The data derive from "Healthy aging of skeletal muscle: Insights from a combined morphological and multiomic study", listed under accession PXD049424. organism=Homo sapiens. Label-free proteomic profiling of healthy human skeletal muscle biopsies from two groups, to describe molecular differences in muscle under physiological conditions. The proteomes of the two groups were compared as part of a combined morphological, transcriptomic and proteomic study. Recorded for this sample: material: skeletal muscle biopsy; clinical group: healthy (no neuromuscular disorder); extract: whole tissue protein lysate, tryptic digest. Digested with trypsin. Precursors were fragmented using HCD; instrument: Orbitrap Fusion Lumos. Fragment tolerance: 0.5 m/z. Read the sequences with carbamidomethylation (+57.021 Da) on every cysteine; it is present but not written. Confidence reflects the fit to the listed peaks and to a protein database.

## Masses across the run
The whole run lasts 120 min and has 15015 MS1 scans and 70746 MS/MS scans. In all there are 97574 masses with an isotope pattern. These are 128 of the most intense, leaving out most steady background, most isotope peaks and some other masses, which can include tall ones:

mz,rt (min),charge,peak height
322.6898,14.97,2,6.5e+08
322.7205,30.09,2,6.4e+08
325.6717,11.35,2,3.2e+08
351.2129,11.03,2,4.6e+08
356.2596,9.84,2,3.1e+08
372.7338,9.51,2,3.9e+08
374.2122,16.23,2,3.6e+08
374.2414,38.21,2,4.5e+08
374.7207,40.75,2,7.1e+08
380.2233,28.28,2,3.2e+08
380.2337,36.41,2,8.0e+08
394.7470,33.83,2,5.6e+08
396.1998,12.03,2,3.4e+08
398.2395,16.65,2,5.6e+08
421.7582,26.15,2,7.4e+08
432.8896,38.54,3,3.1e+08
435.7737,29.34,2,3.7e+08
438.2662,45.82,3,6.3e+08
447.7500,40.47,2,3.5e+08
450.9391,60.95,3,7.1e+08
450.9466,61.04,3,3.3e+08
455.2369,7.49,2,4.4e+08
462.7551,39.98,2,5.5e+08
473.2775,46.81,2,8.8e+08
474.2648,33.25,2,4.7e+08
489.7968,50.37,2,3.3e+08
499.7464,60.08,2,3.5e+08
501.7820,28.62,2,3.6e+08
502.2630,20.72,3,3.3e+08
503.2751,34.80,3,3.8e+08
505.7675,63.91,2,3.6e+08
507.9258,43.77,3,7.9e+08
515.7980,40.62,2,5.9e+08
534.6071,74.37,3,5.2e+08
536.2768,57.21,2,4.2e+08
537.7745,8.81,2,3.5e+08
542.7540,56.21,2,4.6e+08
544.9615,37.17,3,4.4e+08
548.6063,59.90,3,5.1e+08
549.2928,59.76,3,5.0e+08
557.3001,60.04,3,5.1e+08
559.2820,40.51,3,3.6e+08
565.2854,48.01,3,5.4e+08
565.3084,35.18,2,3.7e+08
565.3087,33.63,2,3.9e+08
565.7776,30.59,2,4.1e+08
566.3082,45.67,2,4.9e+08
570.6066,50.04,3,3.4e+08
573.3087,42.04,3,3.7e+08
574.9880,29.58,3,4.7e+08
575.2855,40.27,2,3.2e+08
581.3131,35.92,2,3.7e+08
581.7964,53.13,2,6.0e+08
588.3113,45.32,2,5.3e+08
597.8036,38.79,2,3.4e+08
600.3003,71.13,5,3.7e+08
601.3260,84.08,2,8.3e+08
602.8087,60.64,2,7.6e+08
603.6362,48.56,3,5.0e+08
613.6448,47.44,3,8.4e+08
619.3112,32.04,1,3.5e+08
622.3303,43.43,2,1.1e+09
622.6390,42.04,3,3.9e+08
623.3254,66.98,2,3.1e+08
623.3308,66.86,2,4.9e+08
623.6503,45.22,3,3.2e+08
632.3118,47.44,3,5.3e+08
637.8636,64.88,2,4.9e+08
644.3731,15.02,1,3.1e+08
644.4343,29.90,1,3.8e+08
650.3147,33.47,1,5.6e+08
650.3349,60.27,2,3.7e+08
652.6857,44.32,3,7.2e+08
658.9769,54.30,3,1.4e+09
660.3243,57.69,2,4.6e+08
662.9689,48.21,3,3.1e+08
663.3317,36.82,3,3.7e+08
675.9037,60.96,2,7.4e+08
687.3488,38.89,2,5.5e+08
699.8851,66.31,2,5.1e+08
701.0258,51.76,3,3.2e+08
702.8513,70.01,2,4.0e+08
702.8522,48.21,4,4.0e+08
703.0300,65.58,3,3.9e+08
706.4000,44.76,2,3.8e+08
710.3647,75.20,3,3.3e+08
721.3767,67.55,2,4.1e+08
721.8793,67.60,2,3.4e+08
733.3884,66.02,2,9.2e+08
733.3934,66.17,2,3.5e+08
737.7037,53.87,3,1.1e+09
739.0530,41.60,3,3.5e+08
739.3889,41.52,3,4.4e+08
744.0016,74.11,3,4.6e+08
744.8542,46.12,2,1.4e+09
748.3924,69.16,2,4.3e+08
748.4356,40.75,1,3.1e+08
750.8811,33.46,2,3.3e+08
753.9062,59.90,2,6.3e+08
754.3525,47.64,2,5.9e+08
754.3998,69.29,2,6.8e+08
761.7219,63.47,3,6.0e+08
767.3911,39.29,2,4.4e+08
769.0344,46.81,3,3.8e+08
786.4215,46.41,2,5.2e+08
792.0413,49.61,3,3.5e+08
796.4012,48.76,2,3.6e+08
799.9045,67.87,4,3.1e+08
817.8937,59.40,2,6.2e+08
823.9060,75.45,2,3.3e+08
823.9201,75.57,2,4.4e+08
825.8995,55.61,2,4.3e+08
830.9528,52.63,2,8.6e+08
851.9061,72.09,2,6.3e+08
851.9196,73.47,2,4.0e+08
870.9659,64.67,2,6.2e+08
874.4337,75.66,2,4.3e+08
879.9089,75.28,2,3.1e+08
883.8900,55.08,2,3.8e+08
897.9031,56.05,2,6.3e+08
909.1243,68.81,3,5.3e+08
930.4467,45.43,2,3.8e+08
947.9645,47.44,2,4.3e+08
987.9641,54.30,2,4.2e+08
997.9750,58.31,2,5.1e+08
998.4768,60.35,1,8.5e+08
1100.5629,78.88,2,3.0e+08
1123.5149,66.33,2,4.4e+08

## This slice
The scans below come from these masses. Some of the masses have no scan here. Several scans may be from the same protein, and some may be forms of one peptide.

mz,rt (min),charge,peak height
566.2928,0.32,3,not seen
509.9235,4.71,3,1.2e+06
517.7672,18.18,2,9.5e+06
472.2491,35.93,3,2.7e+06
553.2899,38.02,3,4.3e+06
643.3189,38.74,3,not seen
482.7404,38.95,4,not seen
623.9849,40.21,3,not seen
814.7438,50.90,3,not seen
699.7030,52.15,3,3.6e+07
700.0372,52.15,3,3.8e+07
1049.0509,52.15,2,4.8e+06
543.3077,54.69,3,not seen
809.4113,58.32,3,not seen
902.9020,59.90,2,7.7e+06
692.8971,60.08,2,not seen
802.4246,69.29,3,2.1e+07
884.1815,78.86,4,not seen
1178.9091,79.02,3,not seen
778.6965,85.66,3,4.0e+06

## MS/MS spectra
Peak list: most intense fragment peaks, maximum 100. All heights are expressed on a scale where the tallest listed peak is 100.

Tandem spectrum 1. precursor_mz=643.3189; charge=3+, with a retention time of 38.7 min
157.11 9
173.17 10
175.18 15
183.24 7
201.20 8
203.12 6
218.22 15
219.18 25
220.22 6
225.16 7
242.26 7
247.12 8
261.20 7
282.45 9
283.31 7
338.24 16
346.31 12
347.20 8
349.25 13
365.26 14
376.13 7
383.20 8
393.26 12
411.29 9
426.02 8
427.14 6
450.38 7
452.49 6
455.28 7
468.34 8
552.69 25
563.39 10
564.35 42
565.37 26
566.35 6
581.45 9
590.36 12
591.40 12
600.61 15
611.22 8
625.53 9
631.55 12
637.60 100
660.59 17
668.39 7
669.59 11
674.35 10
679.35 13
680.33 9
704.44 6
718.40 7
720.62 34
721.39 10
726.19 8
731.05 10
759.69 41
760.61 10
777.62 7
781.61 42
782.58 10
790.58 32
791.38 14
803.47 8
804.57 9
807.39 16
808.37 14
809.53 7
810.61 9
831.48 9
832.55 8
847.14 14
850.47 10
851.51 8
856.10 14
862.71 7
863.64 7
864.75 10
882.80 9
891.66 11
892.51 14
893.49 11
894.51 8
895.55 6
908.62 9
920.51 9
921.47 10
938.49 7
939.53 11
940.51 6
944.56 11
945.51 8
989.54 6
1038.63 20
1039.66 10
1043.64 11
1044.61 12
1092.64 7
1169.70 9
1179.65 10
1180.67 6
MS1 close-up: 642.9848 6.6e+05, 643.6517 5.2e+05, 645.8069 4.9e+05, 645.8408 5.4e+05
Interpretation: EGSHGLSMLGRPDIEMAK
Match confidence: very strong, 99%
From: Nebulin (NEB, P20929)
Peak identities:
mz,ion
218.22,y2
349.25,y3
175.18,y3^2
591.40,y5
803.47,y7
674.35,y12^2
731.05,y13^2
759.69,y14^2
552.69,y15^3
600.61,y17^3
411.29,b4
468.34,b5
668.39,b7
669.59,b13^2
726.19,b14^2
790.58,b15^2
856.10,b16^2
201.20,y2-NH3
660.59,b13-H2O^2
781.61,b15-H2O^2
847.14,b16-H2O^2
563.39,b11^2 or b6-H2O
581.45,b6 or y16^3
637.60,precursor-H2O^3

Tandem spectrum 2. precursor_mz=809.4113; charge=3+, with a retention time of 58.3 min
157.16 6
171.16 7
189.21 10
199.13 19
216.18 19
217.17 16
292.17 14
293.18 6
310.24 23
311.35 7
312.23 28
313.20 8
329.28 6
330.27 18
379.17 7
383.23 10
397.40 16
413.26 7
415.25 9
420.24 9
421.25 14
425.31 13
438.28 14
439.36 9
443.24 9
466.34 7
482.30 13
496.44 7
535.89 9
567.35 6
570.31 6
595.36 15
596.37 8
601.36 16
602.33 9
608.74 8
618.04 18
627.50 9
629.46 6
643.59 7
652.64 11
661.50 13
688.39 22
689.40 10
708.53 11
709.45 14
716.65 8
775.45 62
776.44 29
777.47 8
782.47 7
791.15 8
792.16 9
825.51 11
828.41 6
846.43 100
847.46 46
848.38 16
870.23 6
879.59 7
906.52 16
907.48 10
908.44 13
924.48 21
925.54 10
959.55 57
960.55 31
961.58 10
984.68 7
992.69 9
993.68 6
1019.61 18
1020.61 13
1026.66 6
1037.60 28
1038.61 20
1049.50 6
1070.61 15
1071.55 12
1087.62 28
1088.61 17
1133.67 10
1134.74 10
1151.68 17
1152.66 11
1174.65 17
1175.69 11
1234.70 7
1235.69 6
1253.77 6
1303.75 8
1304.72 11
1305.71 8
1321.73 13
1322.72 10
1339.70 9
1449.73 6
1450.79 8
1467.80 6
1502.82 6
Interpretation: ESLIMNHVLNTSQLASSYQYK
Match confidence: strong, 90%
From: Nebulin (NEB, P20929)
Peak identities:
mz,ion
310.24,y2
438.28,y3
601.36,y4
775.45,y6
846.43,y7
959.55,y8
1087.62,y9
1174.65,y10
1502.82,y13
992.69,y17^2
330.27,b3
443.24,b4
825.51,b7
413.26,b7^2
924.48,b8
1037.60,b9
1151.68,b10
1339.70,b12
1467.80,b13
791.15,b14^2
292.17,y2-H2O
420.24,y3-H2O
421.25,y3-NH3
828.41,y7-H2O
1070.61,y9-NH3
629.46,y11-H2O^2
199.13,b2-H2O
312.23,b3-H2O
425.31,b4-H2O
906.52,b8-H2O
1019.61,b9-H2O
1133.67,b10-H2O
567.35,b10-H2O^2
1234.70,b11-H2O
618.04,b11-H2O^2
1321.73,b12-H2O
661.50,b12-H2O^2
1449.73,b13-H2O
1450.79,b13-NH3
189.21,a2
688.39,y5 or b6
776.44,y6 M+1
847.46,y7 M+1
925.54,b8 M+1
960.55,y8 M+1
1038.61,b9 M+1
1071.55,y9-NH3 M+1
1088.61,y9 M+1
1152.66,b10 M+1
1175.69,y10 M+1
1322.72,b12-H2O M+1

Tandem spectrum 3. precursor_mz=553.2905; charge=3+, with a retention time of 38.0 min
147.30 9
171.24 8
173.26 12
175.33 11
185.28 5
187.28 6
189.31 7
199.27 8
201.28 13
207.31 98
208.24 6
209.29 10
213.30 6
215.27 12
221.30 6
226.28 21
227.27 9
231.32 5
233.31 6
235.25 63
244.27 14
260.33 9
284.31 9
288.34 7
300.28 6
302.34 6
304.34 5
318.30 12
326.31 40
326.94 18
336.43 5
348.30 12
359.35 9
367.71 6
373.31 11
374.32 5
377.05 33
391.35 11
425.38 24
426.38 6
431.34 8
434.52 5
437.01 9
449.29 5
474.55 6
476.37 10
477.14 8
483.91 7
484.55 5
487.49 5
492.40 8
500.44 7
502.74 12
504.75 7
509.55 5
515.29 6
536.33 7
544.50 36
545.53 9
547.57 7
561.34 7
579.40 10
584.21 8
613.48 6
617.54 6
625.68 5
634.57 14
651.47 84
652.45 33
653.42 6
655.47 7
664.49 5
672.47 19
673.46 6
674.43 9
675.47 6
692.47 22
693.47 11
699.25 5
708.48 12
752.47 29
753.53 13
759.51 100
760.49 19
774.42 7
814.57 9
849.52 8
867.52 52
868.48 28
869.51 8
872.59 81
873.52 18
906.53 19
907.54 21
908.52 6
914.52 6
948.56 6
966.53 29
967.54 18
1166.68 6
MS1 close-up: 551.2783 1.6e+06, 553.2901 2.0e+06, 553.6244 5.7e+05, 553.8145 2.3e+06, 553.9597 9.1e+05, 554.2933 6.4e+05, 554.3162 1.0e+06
Interpretation: DKFTSIVDTPEHLR
Match confidence: very strong, 99%
From: Nebulin (NEB, P20929)
Peak identities:
mz,ion
175.33,y1
288.34,y2
425.38,y3
213.30,y3^2
651.47,y5
326.31,y5^2
752.47,y6
377.05,y6^2
867.52,y7
434.52,y7^2
966.53,y8
483.91,y8^2
1166.68,y10
634.57,y11^2
244.27,b2
391.35,b3
492.40,b4
579.40,b5
692.47,b6
906.53,b8
617.54,b11^2
849.52,y7-H2O
948.56,y8-H2O
226.28,b2-H2O
373.31,b3-H2O
561.34,b5-H2O
674.43,b6-H2O
664.49,a6
426.38,y3 M+1
652.45,y5 M+1
693.47,b6 M+1
753.53,y6 M+1
868.48,y7 M+1
967.54,y8 M+1

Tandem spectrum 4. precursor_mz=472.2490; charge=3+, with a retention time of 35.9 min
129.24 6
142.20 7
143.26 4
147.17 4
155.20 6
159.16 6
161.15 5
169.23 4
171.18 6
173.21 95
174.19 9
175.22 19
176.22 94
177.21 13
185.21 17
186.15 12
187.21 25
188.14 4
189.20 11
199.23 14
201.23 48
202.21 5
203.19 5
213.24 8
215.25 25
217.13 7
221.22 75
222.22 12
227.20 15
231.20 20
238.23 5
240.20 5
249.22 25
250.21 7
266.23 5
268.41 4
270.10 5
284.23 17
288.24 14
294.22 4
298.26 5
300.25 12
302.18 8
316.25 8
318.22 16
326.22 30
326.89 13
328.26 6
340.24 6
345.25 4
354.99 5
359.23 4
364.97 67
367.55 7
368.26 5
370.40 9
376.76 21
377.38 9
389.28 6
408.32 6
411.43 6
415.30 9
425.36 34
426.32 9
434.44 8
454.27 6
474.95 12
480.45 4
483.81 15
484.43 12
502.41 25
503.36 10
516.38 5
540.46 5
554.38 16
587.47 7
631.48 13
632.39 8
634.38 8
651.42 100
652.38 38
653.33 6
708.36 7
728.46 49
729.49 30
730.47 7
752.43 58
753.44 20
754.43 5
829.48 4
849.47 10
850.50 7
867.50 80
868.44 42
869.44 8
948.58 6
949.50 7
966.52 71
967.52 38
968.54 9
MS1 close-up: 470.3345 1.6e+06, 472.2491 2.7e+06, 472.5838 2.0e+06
Compared with scan 3, the neutral mass is about 243.12 Da lighter. The peaks in common include that scan's y5, y5^2, y6, y6^2, y7, y7^2, y8 and y8^2. Moved by the same mass: scan 3's b4 to 249.22 (b2 here).
Interpretation: FTSIVDTPEHLR
Match confidence: very strong, 99%
From: Nebulin (NEB, P20929)
Peak identities:
mz,ion
175.22,y1
288.24,y2
425.36,y3
213.24,y3^2
554.38,y4
651.42,y5
326.22,y5^2
752.43,y6
376.76,y6^2
867.50,y7
434.44,y7^2
966.52,y8
483.81,y8^2
540.46,y9^2
249.22,b2
408.32,y3-NH3
849.47,y7-H2O
948.58,y8-H2O
474.95,y8-H2O^2
231.20,b2-H2O
318.22,b3-H2O
221.22,a2
426.32,y3 M+1
652.38,y5 M+1
753.44,y6 M+1
868.44,y7 M+1
967.52,y8 M+1

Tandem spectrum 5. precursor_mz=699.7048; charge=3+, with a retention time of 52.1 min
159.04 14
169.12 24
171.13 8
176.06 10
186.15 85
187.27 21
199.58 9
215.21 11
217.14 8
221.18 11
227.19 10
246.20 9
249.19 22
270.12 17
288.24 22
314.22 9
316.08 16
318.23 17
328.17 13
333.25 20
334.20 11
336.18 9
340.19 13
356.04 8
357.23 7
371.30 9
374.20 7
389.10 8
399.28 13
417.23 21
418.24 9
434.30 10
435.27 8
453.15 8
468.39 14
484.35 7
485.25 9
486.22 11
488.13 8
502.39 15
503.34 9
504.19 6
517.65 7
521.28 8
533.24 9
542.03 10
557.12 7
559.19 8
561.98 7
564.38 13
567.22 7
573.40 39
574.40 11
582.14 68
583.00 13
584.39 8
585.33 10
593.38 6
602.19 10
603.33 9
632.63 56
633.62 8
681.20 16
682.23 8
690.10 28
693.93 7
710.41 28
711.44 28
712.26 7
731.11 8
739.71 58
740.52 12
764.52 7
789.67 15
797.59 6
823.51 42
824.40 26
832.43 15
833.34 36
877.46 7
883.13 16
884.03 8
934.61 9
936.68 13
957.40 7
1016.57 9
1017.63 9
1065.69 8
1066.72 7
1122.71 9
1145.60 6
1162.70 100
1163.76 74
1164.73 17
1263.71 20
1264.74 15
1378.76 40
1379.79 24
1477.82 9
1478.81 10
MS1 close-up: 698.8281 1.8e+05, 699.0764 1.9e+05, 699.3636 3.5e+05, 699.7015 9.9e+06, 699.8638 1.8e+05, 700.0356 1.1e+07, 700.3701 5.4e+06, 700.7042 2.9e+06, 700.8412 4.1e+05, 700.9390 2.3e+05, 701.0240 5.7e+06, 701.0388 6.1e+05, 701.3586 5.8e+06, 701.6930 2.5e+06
Interpretation: ANFTSVVDTPEIIHAQQVK
Match confidence: very strong, 99%
From: Nebulin (NEB, P20929)
Peak identities:
mz,ion
246.20,y2
374.20,y3
502.39,y4
573.40,y5
710.41,y6
823.51,y7
936.68,y8
1065.69,y9
533.24,y9^2
1162.70,y10
582.14,y10^2
1263.71,y11
632.63,y11^2
1378.76,y12
690.10,y12^2
1477.82,y13
739.71,y13^2
832.43,y15^2
883.13,y16^2
186.15,b2
333.25,b3
434.30,b4
521.28,b5
468.39,b9^2
484.35,y4-H2O
1145.60,y10-NH3
169.12,b2-NH3
417.23,b4-NH3
574.40,y5 M+1
824.40,y7 M+1
1163.76,y10 M+1
1264.74,y11 M+1
1379.79,y12 M+1

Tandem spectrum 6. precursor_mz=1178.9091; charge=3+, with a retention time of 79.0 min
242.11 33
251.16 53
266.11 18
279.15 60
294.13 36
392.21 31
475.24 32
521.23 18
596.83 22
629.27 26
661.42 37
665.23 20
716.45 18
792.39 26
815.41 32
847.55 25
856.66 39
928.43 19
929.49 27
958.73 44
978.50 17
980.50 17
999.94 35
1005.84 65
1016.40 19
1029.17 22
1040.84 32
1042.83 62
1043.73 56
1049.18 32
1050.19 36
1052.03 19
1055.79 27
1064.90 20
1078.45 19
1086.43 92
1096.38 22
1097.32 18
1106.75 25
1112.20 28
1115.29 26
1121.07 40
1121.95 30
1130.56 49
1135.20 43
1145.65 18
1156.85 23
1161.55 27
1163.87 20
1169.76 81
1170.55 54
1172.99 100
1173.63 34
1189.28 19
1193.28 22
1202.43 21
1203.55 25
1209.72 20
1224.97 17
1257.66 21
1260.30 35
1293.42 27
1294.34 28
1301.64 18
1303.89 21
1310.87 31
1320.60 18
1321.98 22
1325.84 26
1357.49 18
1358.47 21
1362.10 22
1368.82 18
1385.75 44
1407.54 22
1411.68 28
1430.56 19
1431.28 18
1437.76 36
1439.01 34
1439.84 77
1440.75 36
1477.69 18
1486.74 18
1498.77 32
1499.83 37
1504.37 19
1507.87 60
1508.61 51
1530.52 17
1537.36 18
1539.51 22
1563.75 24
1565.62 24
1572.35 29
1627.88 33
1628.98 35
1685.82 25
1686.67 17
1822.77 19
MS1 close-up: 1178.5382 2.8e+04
Interpretation: MFLQHGCNEILRPDMLTALYNSHMWSQIK isolated at M+1
Match confidence: moderate, 70%
Other possibilities: MFLQHGCNEILRPDMLTALYN[+0.9840]SHMWSQIK (very weak, 10%)
From: Nebulin (NEB, P20929), if the peptide is right
Peak identities (top candidate):
mz,ion
475.24,y4
661.42,y5
792.39,y6
929.49,y7
1016.40,y8
1130.56,y9
1293.42,y10
1477.69,y12
1822.77,y15
1096.38,y18^2
1507.87,y25^2
1005.84,y25^3
1135.20,y28^3
279.15,b2
392.21,b3
1499.83,b12
856.66,b14^2
978.50,b16^2
1029.17,b17^2
1064.90,b18^2
1121.07,b19^2
958.73,b24^3
1530.52,b25^2
847.55,b14-H2O^2
1055.79,b18-H2O^2
1112.20,b19-H2O^2
1294.34,b22-H2O^2
251.16,a2
1202.43,b20^2 or a10
1172.99,precursor-H2O^3

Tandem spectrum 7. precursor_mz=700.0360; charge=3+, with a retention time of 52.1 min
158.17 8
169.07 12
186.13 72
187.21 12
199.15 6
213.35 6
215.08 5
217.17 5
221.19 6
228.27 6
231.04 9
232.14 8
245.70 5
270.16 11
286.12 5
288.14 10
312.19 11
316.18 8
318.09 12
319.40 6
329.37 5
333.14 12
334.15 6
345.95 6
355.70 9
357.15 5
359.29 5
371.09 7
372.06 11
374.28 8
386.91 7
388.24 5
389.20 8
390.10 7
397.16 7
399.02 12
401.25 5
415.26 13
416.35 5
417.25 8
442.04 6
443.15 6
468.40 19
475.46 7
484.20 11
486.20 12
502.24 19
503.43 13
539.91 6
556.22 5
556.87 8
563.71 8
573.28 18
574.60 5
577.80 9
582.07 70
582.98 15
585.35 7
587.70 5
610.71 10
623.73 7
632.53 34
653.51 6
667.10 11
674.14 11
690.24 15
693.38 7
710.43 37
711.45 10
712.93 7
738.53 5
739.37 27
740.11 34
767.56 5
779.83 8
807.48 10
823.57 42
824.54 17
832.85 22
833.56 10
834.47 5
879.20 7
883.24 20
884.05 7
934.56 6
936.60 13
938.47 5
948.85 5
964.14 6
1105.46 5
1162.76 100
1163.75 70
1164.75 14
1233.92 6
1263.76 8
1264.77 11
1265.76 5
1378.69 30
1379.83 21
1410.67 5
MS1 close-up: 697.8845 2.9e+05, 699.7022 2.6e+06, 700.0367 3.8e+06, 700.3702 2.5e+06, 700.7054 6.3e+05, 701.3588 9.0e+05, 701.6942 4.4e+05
Interpretation: ANFTSVVDTPEIIHAQQVK isolated at M+1
Match confidence: strong, 90%
From: Nebulin (NEB, P20929)
Peak identities:
mz,ion
374.28,y3
502.24,y4
573.28,y5
710.43,y6
355.70,y6^2
823.57,y7
936.60,y8
1162.76,y10
582.07,y10^2
1263.76,y11
632.53,y11^2
1378.69,y12
690.24,y12^2
739.37,y13^2
832.85,y15^2
883.24,y16^2
186.13,b2
333.14,b3
468.40,b9^2
228.27,y2-H2O
484.20,y4-H2O
693.38,y6-NH3
169.07,b2-NH3
316.18,b3-NH3
417.25,b4-NH3
158.17,a2
711.45,y6 M+1
824.54,y7 M+1
1163.75,y10 M+1
1379.83,y12 M+1

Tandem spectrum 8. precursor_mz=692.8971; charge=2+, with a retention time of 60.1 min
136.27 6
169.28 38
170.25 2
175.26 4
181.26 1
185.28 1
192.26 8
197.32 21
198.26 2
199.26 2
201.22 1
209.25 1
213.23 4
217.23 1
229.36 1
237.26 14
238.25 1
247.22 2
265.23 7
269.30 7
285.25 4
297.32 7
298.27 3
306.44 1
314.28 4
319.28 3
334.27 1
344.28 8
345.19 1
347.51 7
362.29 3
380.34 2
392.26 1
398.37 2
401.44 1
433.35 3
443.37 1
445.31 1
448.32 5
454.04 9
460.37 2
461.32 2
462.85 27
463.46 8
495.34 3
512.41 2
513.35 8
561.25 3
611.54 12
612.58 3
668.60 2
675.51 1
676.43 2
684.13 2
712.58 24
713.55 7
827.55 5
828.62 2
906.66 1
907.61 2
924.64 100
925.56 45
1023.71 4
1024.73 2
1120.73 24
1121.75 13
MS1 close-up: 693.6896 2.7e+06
Interpretation: YTPVPDTPILIR
Match confidence: very strong, 99%
From: Nebulin (NEB, P20929)
Peak identities:
mz,ion
175.26,y1
611.54,y5
712.58,y6
827.55,y7
924.64,y8
462.85,y8^2
1023.71,y9
1120.73,y10
265.23,b2
362.29,b3
461.32,b4
454.04,y8-H2O^2
247.22,b2-H2O
344.28,b3-H2O
237.26,a2
433.35,a4
612.58,y5 M+1
713.55,y6 M+1
828.62,y7 M+1
925.56,y8 M+1
1024.73,y9 M+1
1121.75,y10 M+1

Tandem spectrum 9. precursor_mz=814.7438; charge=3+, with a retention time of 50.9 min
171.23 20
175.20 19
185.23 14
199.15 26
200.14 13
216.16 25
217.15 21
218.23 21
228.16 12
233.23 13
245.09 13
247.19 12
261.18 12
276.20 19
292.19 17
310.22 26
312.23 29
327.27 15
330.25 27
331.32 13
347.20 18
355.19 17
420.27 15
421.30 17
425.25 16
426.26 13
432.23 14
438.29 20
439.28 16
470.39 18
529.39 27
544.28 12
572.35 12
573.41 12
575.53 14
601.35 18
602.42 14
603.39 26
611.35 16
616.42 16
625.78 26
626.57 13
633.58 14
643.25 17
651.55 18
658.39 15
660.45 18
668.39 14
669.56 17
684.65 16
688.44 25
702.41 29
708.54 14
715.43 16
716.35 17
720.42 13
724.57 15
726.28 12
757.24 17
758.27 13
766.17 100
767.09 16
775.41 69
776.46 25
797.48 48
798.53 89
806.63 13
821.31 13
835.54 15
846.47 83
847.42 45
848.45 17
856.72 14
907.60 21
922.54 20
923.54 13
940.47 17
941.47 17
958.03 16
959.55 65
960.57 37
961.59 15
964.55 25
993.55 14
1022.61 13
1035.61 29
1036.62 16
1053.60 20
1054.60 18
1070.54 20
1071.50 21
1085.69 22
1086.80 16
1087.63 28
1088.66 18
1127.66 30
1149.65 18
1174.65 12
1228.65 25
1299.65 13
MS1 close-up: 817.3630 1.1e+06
Compared with scan 2, the neutral mass is about 16.00 Da heavier. Recurring here: scan 2's y2, y3, y4, y6, y7, y8, y9 and y10. Moved by the same mass: scan 2's b8 to 940.47, b9 to 1053.60.
Interpretation: ESLIM[+15.9949]NHVLNTSQLASSYQYK
Match confidence: strong, 90%
From: Nebulin (NEB, P20929)
Peak identities:
mz,ion
310.22,y2
438.29,y3
601.35,y4
688.44,y5
775.41,y6
846.47,y7
959.55,y8
1087.63,y9
1174.65,y10
330.25,b3
940.47,b8
1053.60,b9
292.19,y2-H2O
420.27,y3-H2O
1070.54,y9-NH3
199.15,b2-H2O
312.23,b3-H2O
425.25,b4-H2O
572.35,b5-H2O
922.54,b8-H2O
1035.61,b9-H2O
1149.65,b10-H2O
421.30,y3-NH3 or b7^2
776.46,y6 M+1
847.42,y7 M+1
960.57,y8 M+1
1036.62,b9-H2O M+1
1088.66,y9 M+1

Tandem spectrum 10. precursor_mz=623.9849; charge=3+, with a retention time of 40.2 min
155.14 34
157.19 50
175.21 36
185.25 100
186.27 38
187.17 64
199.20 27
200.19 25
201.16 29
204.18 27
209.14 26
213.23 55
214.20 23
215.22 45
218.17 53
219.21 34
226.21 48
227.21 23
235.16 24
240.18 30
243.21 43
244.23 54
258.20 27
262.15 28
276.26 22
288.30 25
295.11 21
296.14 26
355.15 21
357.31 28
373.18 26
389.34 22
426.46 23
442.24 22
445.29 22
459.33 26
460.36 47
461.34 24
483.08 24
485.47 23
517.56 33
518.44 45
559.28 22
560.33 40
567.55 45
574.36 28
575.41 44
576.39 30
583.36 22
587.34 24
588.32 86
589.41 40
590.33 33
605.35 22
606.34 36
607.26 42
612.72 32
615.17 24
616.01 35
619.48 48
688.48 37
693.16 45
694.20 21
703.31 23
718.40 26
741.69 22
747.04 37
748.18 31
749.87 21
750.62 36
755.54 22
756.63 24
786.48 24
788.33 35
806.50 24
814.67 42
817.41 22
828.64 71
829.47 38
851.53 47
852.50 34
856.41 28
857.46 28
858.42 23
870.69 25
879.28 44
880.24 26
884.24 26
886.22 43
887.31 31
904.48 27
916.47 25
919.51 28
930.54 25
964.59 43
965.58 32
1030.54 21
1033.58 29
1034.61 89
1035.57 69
Interpretation: NQENFSSVLYKENLGK
Match confidence: very strong, 99%
From: Nebulin (NEB, P20929)
Peak identities:
mz,ion
204.18,y2
560.33,y5
688.48,y6
851.53,y7
426.46,y7^2
964.59,y8
483.08,y8^2
619.48,y11^2
693.16,y12^2
749.87,y13^2
814.67,y14^2
243.21,b2
355.15,b3-NH3
703.31,b6-NH3
215.22,a2
965.58,y8 M+1

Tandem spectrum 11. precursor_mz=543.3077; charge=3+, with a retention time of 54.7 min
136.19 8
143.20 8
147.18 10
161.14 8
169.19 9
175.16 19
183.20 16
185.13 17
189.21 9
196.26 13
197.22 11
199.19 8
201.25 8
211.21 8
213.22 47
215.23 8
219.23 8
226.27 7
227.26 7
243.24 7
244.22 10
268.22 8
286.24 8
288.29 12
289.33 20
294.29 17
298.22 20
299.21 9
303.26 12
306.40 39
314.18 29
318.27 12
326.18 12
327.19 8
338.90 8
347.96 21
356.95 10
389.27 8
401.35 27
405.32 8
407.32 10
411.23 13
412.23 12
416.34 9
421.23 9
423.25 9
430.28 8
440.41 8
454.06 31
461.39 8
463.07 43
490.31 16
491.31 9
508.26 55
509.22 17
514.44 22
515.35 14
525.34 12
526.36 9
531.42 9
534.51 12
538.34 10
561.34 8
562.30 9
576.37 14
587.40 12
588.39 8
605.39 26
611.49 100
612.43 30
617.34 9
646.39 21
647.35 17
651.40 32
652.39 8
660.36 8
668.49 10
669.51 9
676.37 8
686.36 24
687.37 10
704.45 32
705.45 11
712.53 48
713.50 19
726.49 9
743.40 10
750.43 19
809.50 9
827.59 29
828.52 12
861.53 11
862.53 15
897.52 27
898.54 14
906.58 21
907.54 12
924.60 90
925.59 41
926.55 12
Relative to scan 8, the neutral mass is about 243.12 Da heavier. The peaks in common include scan 8's y1, y5, y6, y7, y8 and y8^2. Shifted by that mass: that scan's b2 to 508.26 (b4 here), b3 to 605.39 (b5 here), b4 to 704.45 (b6 here).
Interpretation: DKYTPVPDTPILIR
Match confidence: very strong, 99%
From: Nebulin (NEB, P20929)
Peak identities:
mz,ion
175.16,y1
288.29,y2
401.35,y3
201.25,y3^2
514.44,y4
611.49,y5
306.40,y5^2
712.53,y6
827.59,y7
924.60,y8
463.07,y8^2
244.22,b2
407.32,b3
508.26,b4
605.39,b5
704.45,b6
226.27,b2-H2O
389.27,b3-H2O
490.31,b4-H2O
136.19,Imm-Y
509.22,b4 M+1
612.43,y5 M+1
705.45,b6 M+1
713.50,y6 M+1
828.52,y7 M+1
925.59,y8 M+1

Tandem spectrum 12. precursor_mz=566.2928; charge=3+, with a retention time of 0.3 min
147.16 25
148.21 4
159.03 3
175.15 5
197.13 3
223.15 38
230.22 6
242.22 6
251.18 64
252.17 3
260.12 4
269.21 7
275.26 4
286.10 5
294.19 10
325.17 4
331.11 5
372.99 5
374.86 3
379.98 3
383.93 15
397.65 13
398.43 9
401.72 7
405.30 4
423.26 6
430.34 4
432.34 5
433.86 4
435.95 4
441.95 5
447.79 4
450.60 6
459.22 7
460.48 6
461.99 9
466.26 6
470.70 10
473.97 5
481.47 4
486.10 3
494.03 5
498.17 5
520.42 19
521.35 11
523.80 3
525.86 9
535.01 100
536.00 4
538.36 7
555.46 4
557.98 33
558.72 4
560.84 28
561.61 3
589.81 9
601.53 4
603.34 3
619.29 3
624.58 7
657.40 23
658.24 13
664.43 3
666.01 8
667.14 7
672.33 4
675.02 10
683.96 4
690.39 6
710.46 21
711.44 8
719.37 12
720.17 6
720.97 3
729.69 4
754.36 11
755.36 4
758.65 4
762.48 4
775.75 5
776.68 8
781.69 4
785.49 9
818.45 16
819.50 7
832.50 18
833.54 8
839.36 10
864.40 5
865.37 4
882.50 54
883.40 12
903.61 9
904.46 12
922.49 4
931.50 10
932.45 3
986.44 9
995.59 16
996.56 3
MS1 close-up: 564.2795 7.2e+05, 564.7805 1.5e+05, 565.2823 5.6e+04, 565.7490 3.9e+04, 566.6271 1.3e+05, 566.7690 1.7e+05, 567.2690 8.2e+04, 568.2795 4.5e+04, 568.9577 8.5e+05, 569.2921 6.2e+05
Interpretation: ERPHHHAGNQTTALK
Match confidence: very strong, 99%
From: Nebulin (NEB, P20929)
Peak identities:
mz,ion
147.16,y1
432.34,y4
832.50,y8
903.61,y9
286.10,b2
520.42,b4
657.40,b5
397.65,b6^2
922.49,b8
461.99,b8^2
719.37,b13^2
904.46,b8-H2O
675.02,b12-H2O^2
710.46,b13-H2O^2
833.54,y8 M+1

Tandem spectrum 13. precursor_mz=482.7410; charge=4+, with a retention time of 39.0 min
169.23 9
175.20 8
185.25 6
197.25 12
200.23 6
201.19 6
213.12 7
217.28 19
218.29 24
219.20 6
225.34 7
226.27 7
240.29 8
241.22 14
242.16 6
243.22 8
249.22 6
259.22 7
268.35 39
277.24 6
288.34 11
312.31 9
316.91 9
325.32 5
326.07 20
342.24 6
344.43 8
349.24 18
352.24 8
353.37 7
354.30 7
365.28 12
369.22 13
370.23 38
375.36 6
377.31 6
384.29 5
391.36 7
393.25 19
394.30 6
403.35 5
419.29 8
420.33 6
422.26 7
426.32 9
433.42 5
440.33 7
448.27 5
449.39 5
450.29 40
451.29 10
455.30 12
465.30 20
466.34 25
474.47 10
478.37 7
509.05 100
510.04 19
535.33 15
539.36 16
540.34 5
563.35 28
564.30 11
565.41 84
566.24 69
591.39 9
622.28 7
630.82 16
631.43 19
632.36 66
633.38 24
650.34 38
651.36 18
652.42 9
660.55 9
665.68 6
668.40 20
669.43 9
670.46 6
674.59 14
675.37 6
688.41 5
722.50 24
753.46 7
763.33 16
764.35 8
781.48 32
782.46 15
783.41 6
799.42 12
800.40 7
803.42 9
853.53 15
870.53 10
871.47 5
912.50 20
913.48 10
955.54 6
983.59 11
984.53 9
Same neutral mass as scan 1, at another charge and at about the same time. Shared peaks include that scan's b7, y2, y3, y5, y7 and y12^2.
Interpretation: EGSHGLSMLGRPDIEMAK
Match confidence: very strong, 99%
From: Nebulin (NEB, P20929)
Peak identities:
mz,ion
218.29,y2
349.24,y3
591.39,y5
803.42,y7
509.05,y9^2
565.41,y10^2
630.82,y11^2
674.59,y12^2
668.40,b7
799.42,b8
912.50,b9
200.23,y2-H2O
201.19,y2-NH3
688.41,y6-H2O
169.23,b2-H2O
393.25,b4-H2O
650.34,b7-H2O
660.55,b13-H2O^2
450.29,y12^3 or b5-H2O
563.35,b11^2 or b6-H2O
781.48,b8-H2O or b15-H2O^2
394.30,b4-H2O M+1
651.36,b7-H2O M+1
800.40,b8 M+1
913.48,b9 M+1

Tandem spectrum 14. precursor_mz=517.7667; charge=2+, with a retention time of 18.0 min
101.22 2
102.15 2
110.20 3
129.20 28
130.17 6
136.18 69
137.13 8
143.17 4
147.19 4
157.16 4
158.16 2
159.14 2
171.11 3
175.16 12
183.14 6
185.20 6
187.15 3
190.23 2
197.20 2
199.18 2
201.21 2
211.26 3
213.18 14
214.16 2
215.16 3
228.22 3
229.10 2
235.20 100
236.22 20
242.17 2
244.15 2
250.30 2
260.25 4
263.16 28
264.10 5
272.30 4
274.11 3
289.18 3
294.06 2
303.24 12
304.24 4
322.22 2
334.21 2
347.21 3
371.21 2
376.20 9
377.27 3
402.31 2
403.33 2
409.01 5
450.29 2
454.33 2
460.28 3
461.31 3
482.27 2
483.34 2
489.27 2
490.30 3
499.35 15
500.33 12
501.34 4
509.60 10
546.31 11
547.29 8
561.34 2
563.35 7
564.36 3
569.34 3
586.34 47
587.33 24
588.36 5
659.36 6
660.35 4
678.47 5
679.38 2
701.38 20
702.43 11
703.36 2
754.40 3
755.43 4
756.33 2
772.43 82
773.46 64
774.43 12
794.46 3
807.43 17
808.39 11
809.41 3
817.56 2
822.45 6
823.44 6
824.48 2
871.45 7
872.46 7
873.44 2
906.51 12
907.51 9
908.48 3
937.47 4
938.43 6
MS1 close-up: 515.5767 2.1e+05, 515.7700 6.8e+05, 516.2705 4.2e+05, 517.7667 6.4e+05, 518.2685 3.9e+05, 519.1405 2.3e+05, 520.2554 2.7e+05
Interpretation: YVADSPINR
Match confidence: very strong, 99%
From: Nebulin (NEB, P20929)
Peak identities:
mz,ion
175.16,y1
289.18,y2
402.31,y3
499.35,y4
586.34,y5
701.38,y6
772.43,y7
871.45,y8
263.16,b2
334.21,b3
157.16,y1-H2O
482.27,y4-NH3
569.34,y5-NH3
754.40,y7-H2O
755.43,y7-NH3
235.20,a2
509.60,precursor-NH3^2
587.33,y5 M+1
702.43,y6 M+1
756.33,y7-NH3 M+1

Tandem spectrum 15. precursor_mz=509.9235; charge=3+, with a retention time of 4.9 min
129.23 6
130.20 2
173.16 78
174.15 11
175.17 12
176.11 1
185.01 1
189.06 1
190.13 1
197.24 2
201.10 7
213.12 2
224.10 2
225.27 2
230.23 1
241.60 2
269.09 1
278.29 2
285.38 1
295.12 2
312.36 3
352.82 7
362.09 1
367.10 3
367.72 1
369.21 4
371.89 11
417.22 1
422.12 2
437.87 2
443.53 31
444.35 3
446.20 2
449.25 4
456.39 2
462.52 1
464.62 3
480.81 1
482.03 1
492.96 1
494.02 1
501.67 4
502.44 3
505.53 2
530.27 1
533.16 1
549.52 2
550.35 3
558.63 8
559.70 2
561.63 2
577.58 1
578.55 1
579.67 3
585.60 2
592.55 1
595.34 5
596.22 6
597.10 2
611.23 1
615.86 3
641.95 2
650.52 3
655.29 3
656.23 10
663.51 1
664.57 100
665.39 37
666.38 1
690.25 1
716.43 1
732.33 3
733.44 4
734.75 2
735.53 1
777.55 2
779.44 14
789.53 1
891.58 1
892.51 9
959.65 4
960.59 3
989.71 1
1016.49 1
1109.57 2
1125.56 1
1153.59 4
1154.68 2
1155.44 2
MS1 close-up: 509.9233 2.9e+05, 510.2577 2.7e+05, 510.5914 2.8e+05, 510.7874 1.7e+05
Interpretation: SIPDRPEHFHHR
Match confidence: very strong, 99%
From: Nebulin (NEB, P20929)
Peak identities:
mz,ion
175.17,y1
312.36,y2
449.25,y3
225.27,y3^2
596.22,y4
733.44,y5
959.65,y7
558.63,y8^2
615.86,y9^2
664.57,y10^2
443.53,y10^3
201.10,b2
656.23,y10-NH3^2
173.16,a2
597.10,y4 M+1
960.59,y7 M+1

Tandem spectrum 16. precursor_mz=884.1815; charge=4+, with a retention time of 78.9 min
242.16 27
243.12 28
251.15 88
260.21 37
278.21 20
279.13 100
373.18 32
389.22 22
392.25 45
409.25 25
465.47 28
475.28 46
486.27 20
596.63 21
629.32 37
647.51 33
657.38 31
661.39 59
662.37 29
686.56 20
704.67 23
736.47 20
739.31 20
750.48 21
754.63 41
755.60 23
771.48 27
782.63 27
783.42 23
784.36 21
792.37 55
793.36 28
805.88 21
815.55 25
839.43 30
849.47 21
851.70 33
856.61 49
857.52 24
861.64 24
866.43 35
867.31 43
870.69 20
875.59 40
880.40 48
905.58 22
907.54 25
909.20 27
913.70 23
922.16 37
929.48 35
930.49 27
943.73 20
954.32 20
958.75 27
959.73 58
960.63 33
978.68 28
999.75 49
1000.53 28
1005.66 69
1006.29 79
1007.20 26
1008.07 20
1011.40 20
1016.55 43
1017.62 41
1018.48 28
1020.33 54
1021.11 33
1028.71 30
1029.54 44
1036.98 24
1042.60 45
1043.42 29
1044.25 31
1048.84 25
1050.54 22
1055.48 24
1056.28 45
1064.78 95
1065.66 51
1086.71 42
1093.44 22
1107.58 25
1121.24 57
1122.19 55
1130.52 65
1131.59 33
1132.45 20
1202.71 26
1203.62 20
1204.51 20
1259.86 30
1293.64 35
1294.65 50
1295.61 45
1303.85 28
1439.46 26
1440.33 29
Interpretation: MFLQHGCNEILRPDMLTALYNSHMWSQIK
Match confidence: very strong, 99%
From: Nebulin (NEB, P20929)
Peak identities:
mz,ion
260.21,y2
475.28,y4
661.39,y5
792.37,y6
929.48,y7
465.47,y7^2
1016.55,y8
1130.52,y9
1293.64,y10
647.51,y10^2
1439.46,y24^2
1005.66,y25^3
279.13,b2
392.25,b3
657.38,b5
750.48,b12^2
856.61,b14^2
922.16,b15^2
978.68,b16^2
1064.78,b18^2
1121.24,b19^2
1202.71,b20^2
1259.86,b21^2
958.75,b24^3
242.16,y2-H2O
1055.48,b18-H2O^2
251.15,a2
662.37,y5 M+1
793.36,y6 M+1
1131.59,y9 M+1

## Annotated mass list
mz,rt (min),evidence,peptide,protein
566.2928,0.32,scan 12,ERPHHHAGNQTTALK,NEB
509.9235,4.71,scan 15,SIPDRPEHFHHR,NEB
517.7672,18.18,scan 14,YVADSPINR,NEB
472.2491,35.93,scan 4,FTSIVDTPEHLR,NEB
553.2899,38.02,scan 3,DKFTSIVDTPEHLR,NEB
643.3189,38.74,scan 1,EGSHGLSMLGRPDIEMAK,NEB
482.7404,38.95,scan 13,EGSHGLSMLGRPDIEMAK,NEB
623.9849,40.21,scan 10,NQENFSSVLYKENLGK,NEB
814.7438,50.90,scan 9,ESLIM[+15.9949]NHVLNTSQLASSYQYK,NEB
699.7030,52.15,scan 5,ANFTSVVDTPEIIHAQQVK,NEB
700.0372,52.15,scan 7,ANFTSVVDTPEIIHAQQVK isolated at M+1,NEB
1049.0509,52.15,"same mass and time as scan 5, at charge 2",ANFTSVVDTPEIIHAQQVK,NEB
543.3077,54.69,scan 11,DKYTPVPDTPILIR,NEB
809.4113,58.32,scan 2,ESLIMNHVLNTSQLASSYQYK,NEB
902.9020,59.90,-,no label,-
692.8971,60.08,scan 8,YTPVPDTPILIR,NEB
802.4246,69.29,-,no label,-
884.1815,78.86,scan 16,MFLQHGCNEILRPDMLTALYNSHMWSQIK,NEB
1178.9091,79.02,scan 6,MFLQHGCNEILRPDMLTALYNSHMWSQIK isolated at M+1 (uncertain),"NEB, if the peptide is right"
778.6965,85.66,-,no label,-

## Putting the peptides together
- Scans 1, 2, 3, 4, 5, 7, 8, 9, 10, 11, 12, 13, 14, 15 and 16: 12 peptides of Nebulin (NEB, P20929). These scans cover residues 6904-6918, 6941-6954, 7015-7026, 7085-7093, 7113-7141, 7151-7164, 7468-7485, 7549-7569, 7759-7777 and 7939-7954 of its 8525 residues. Scan 6 may belong here too.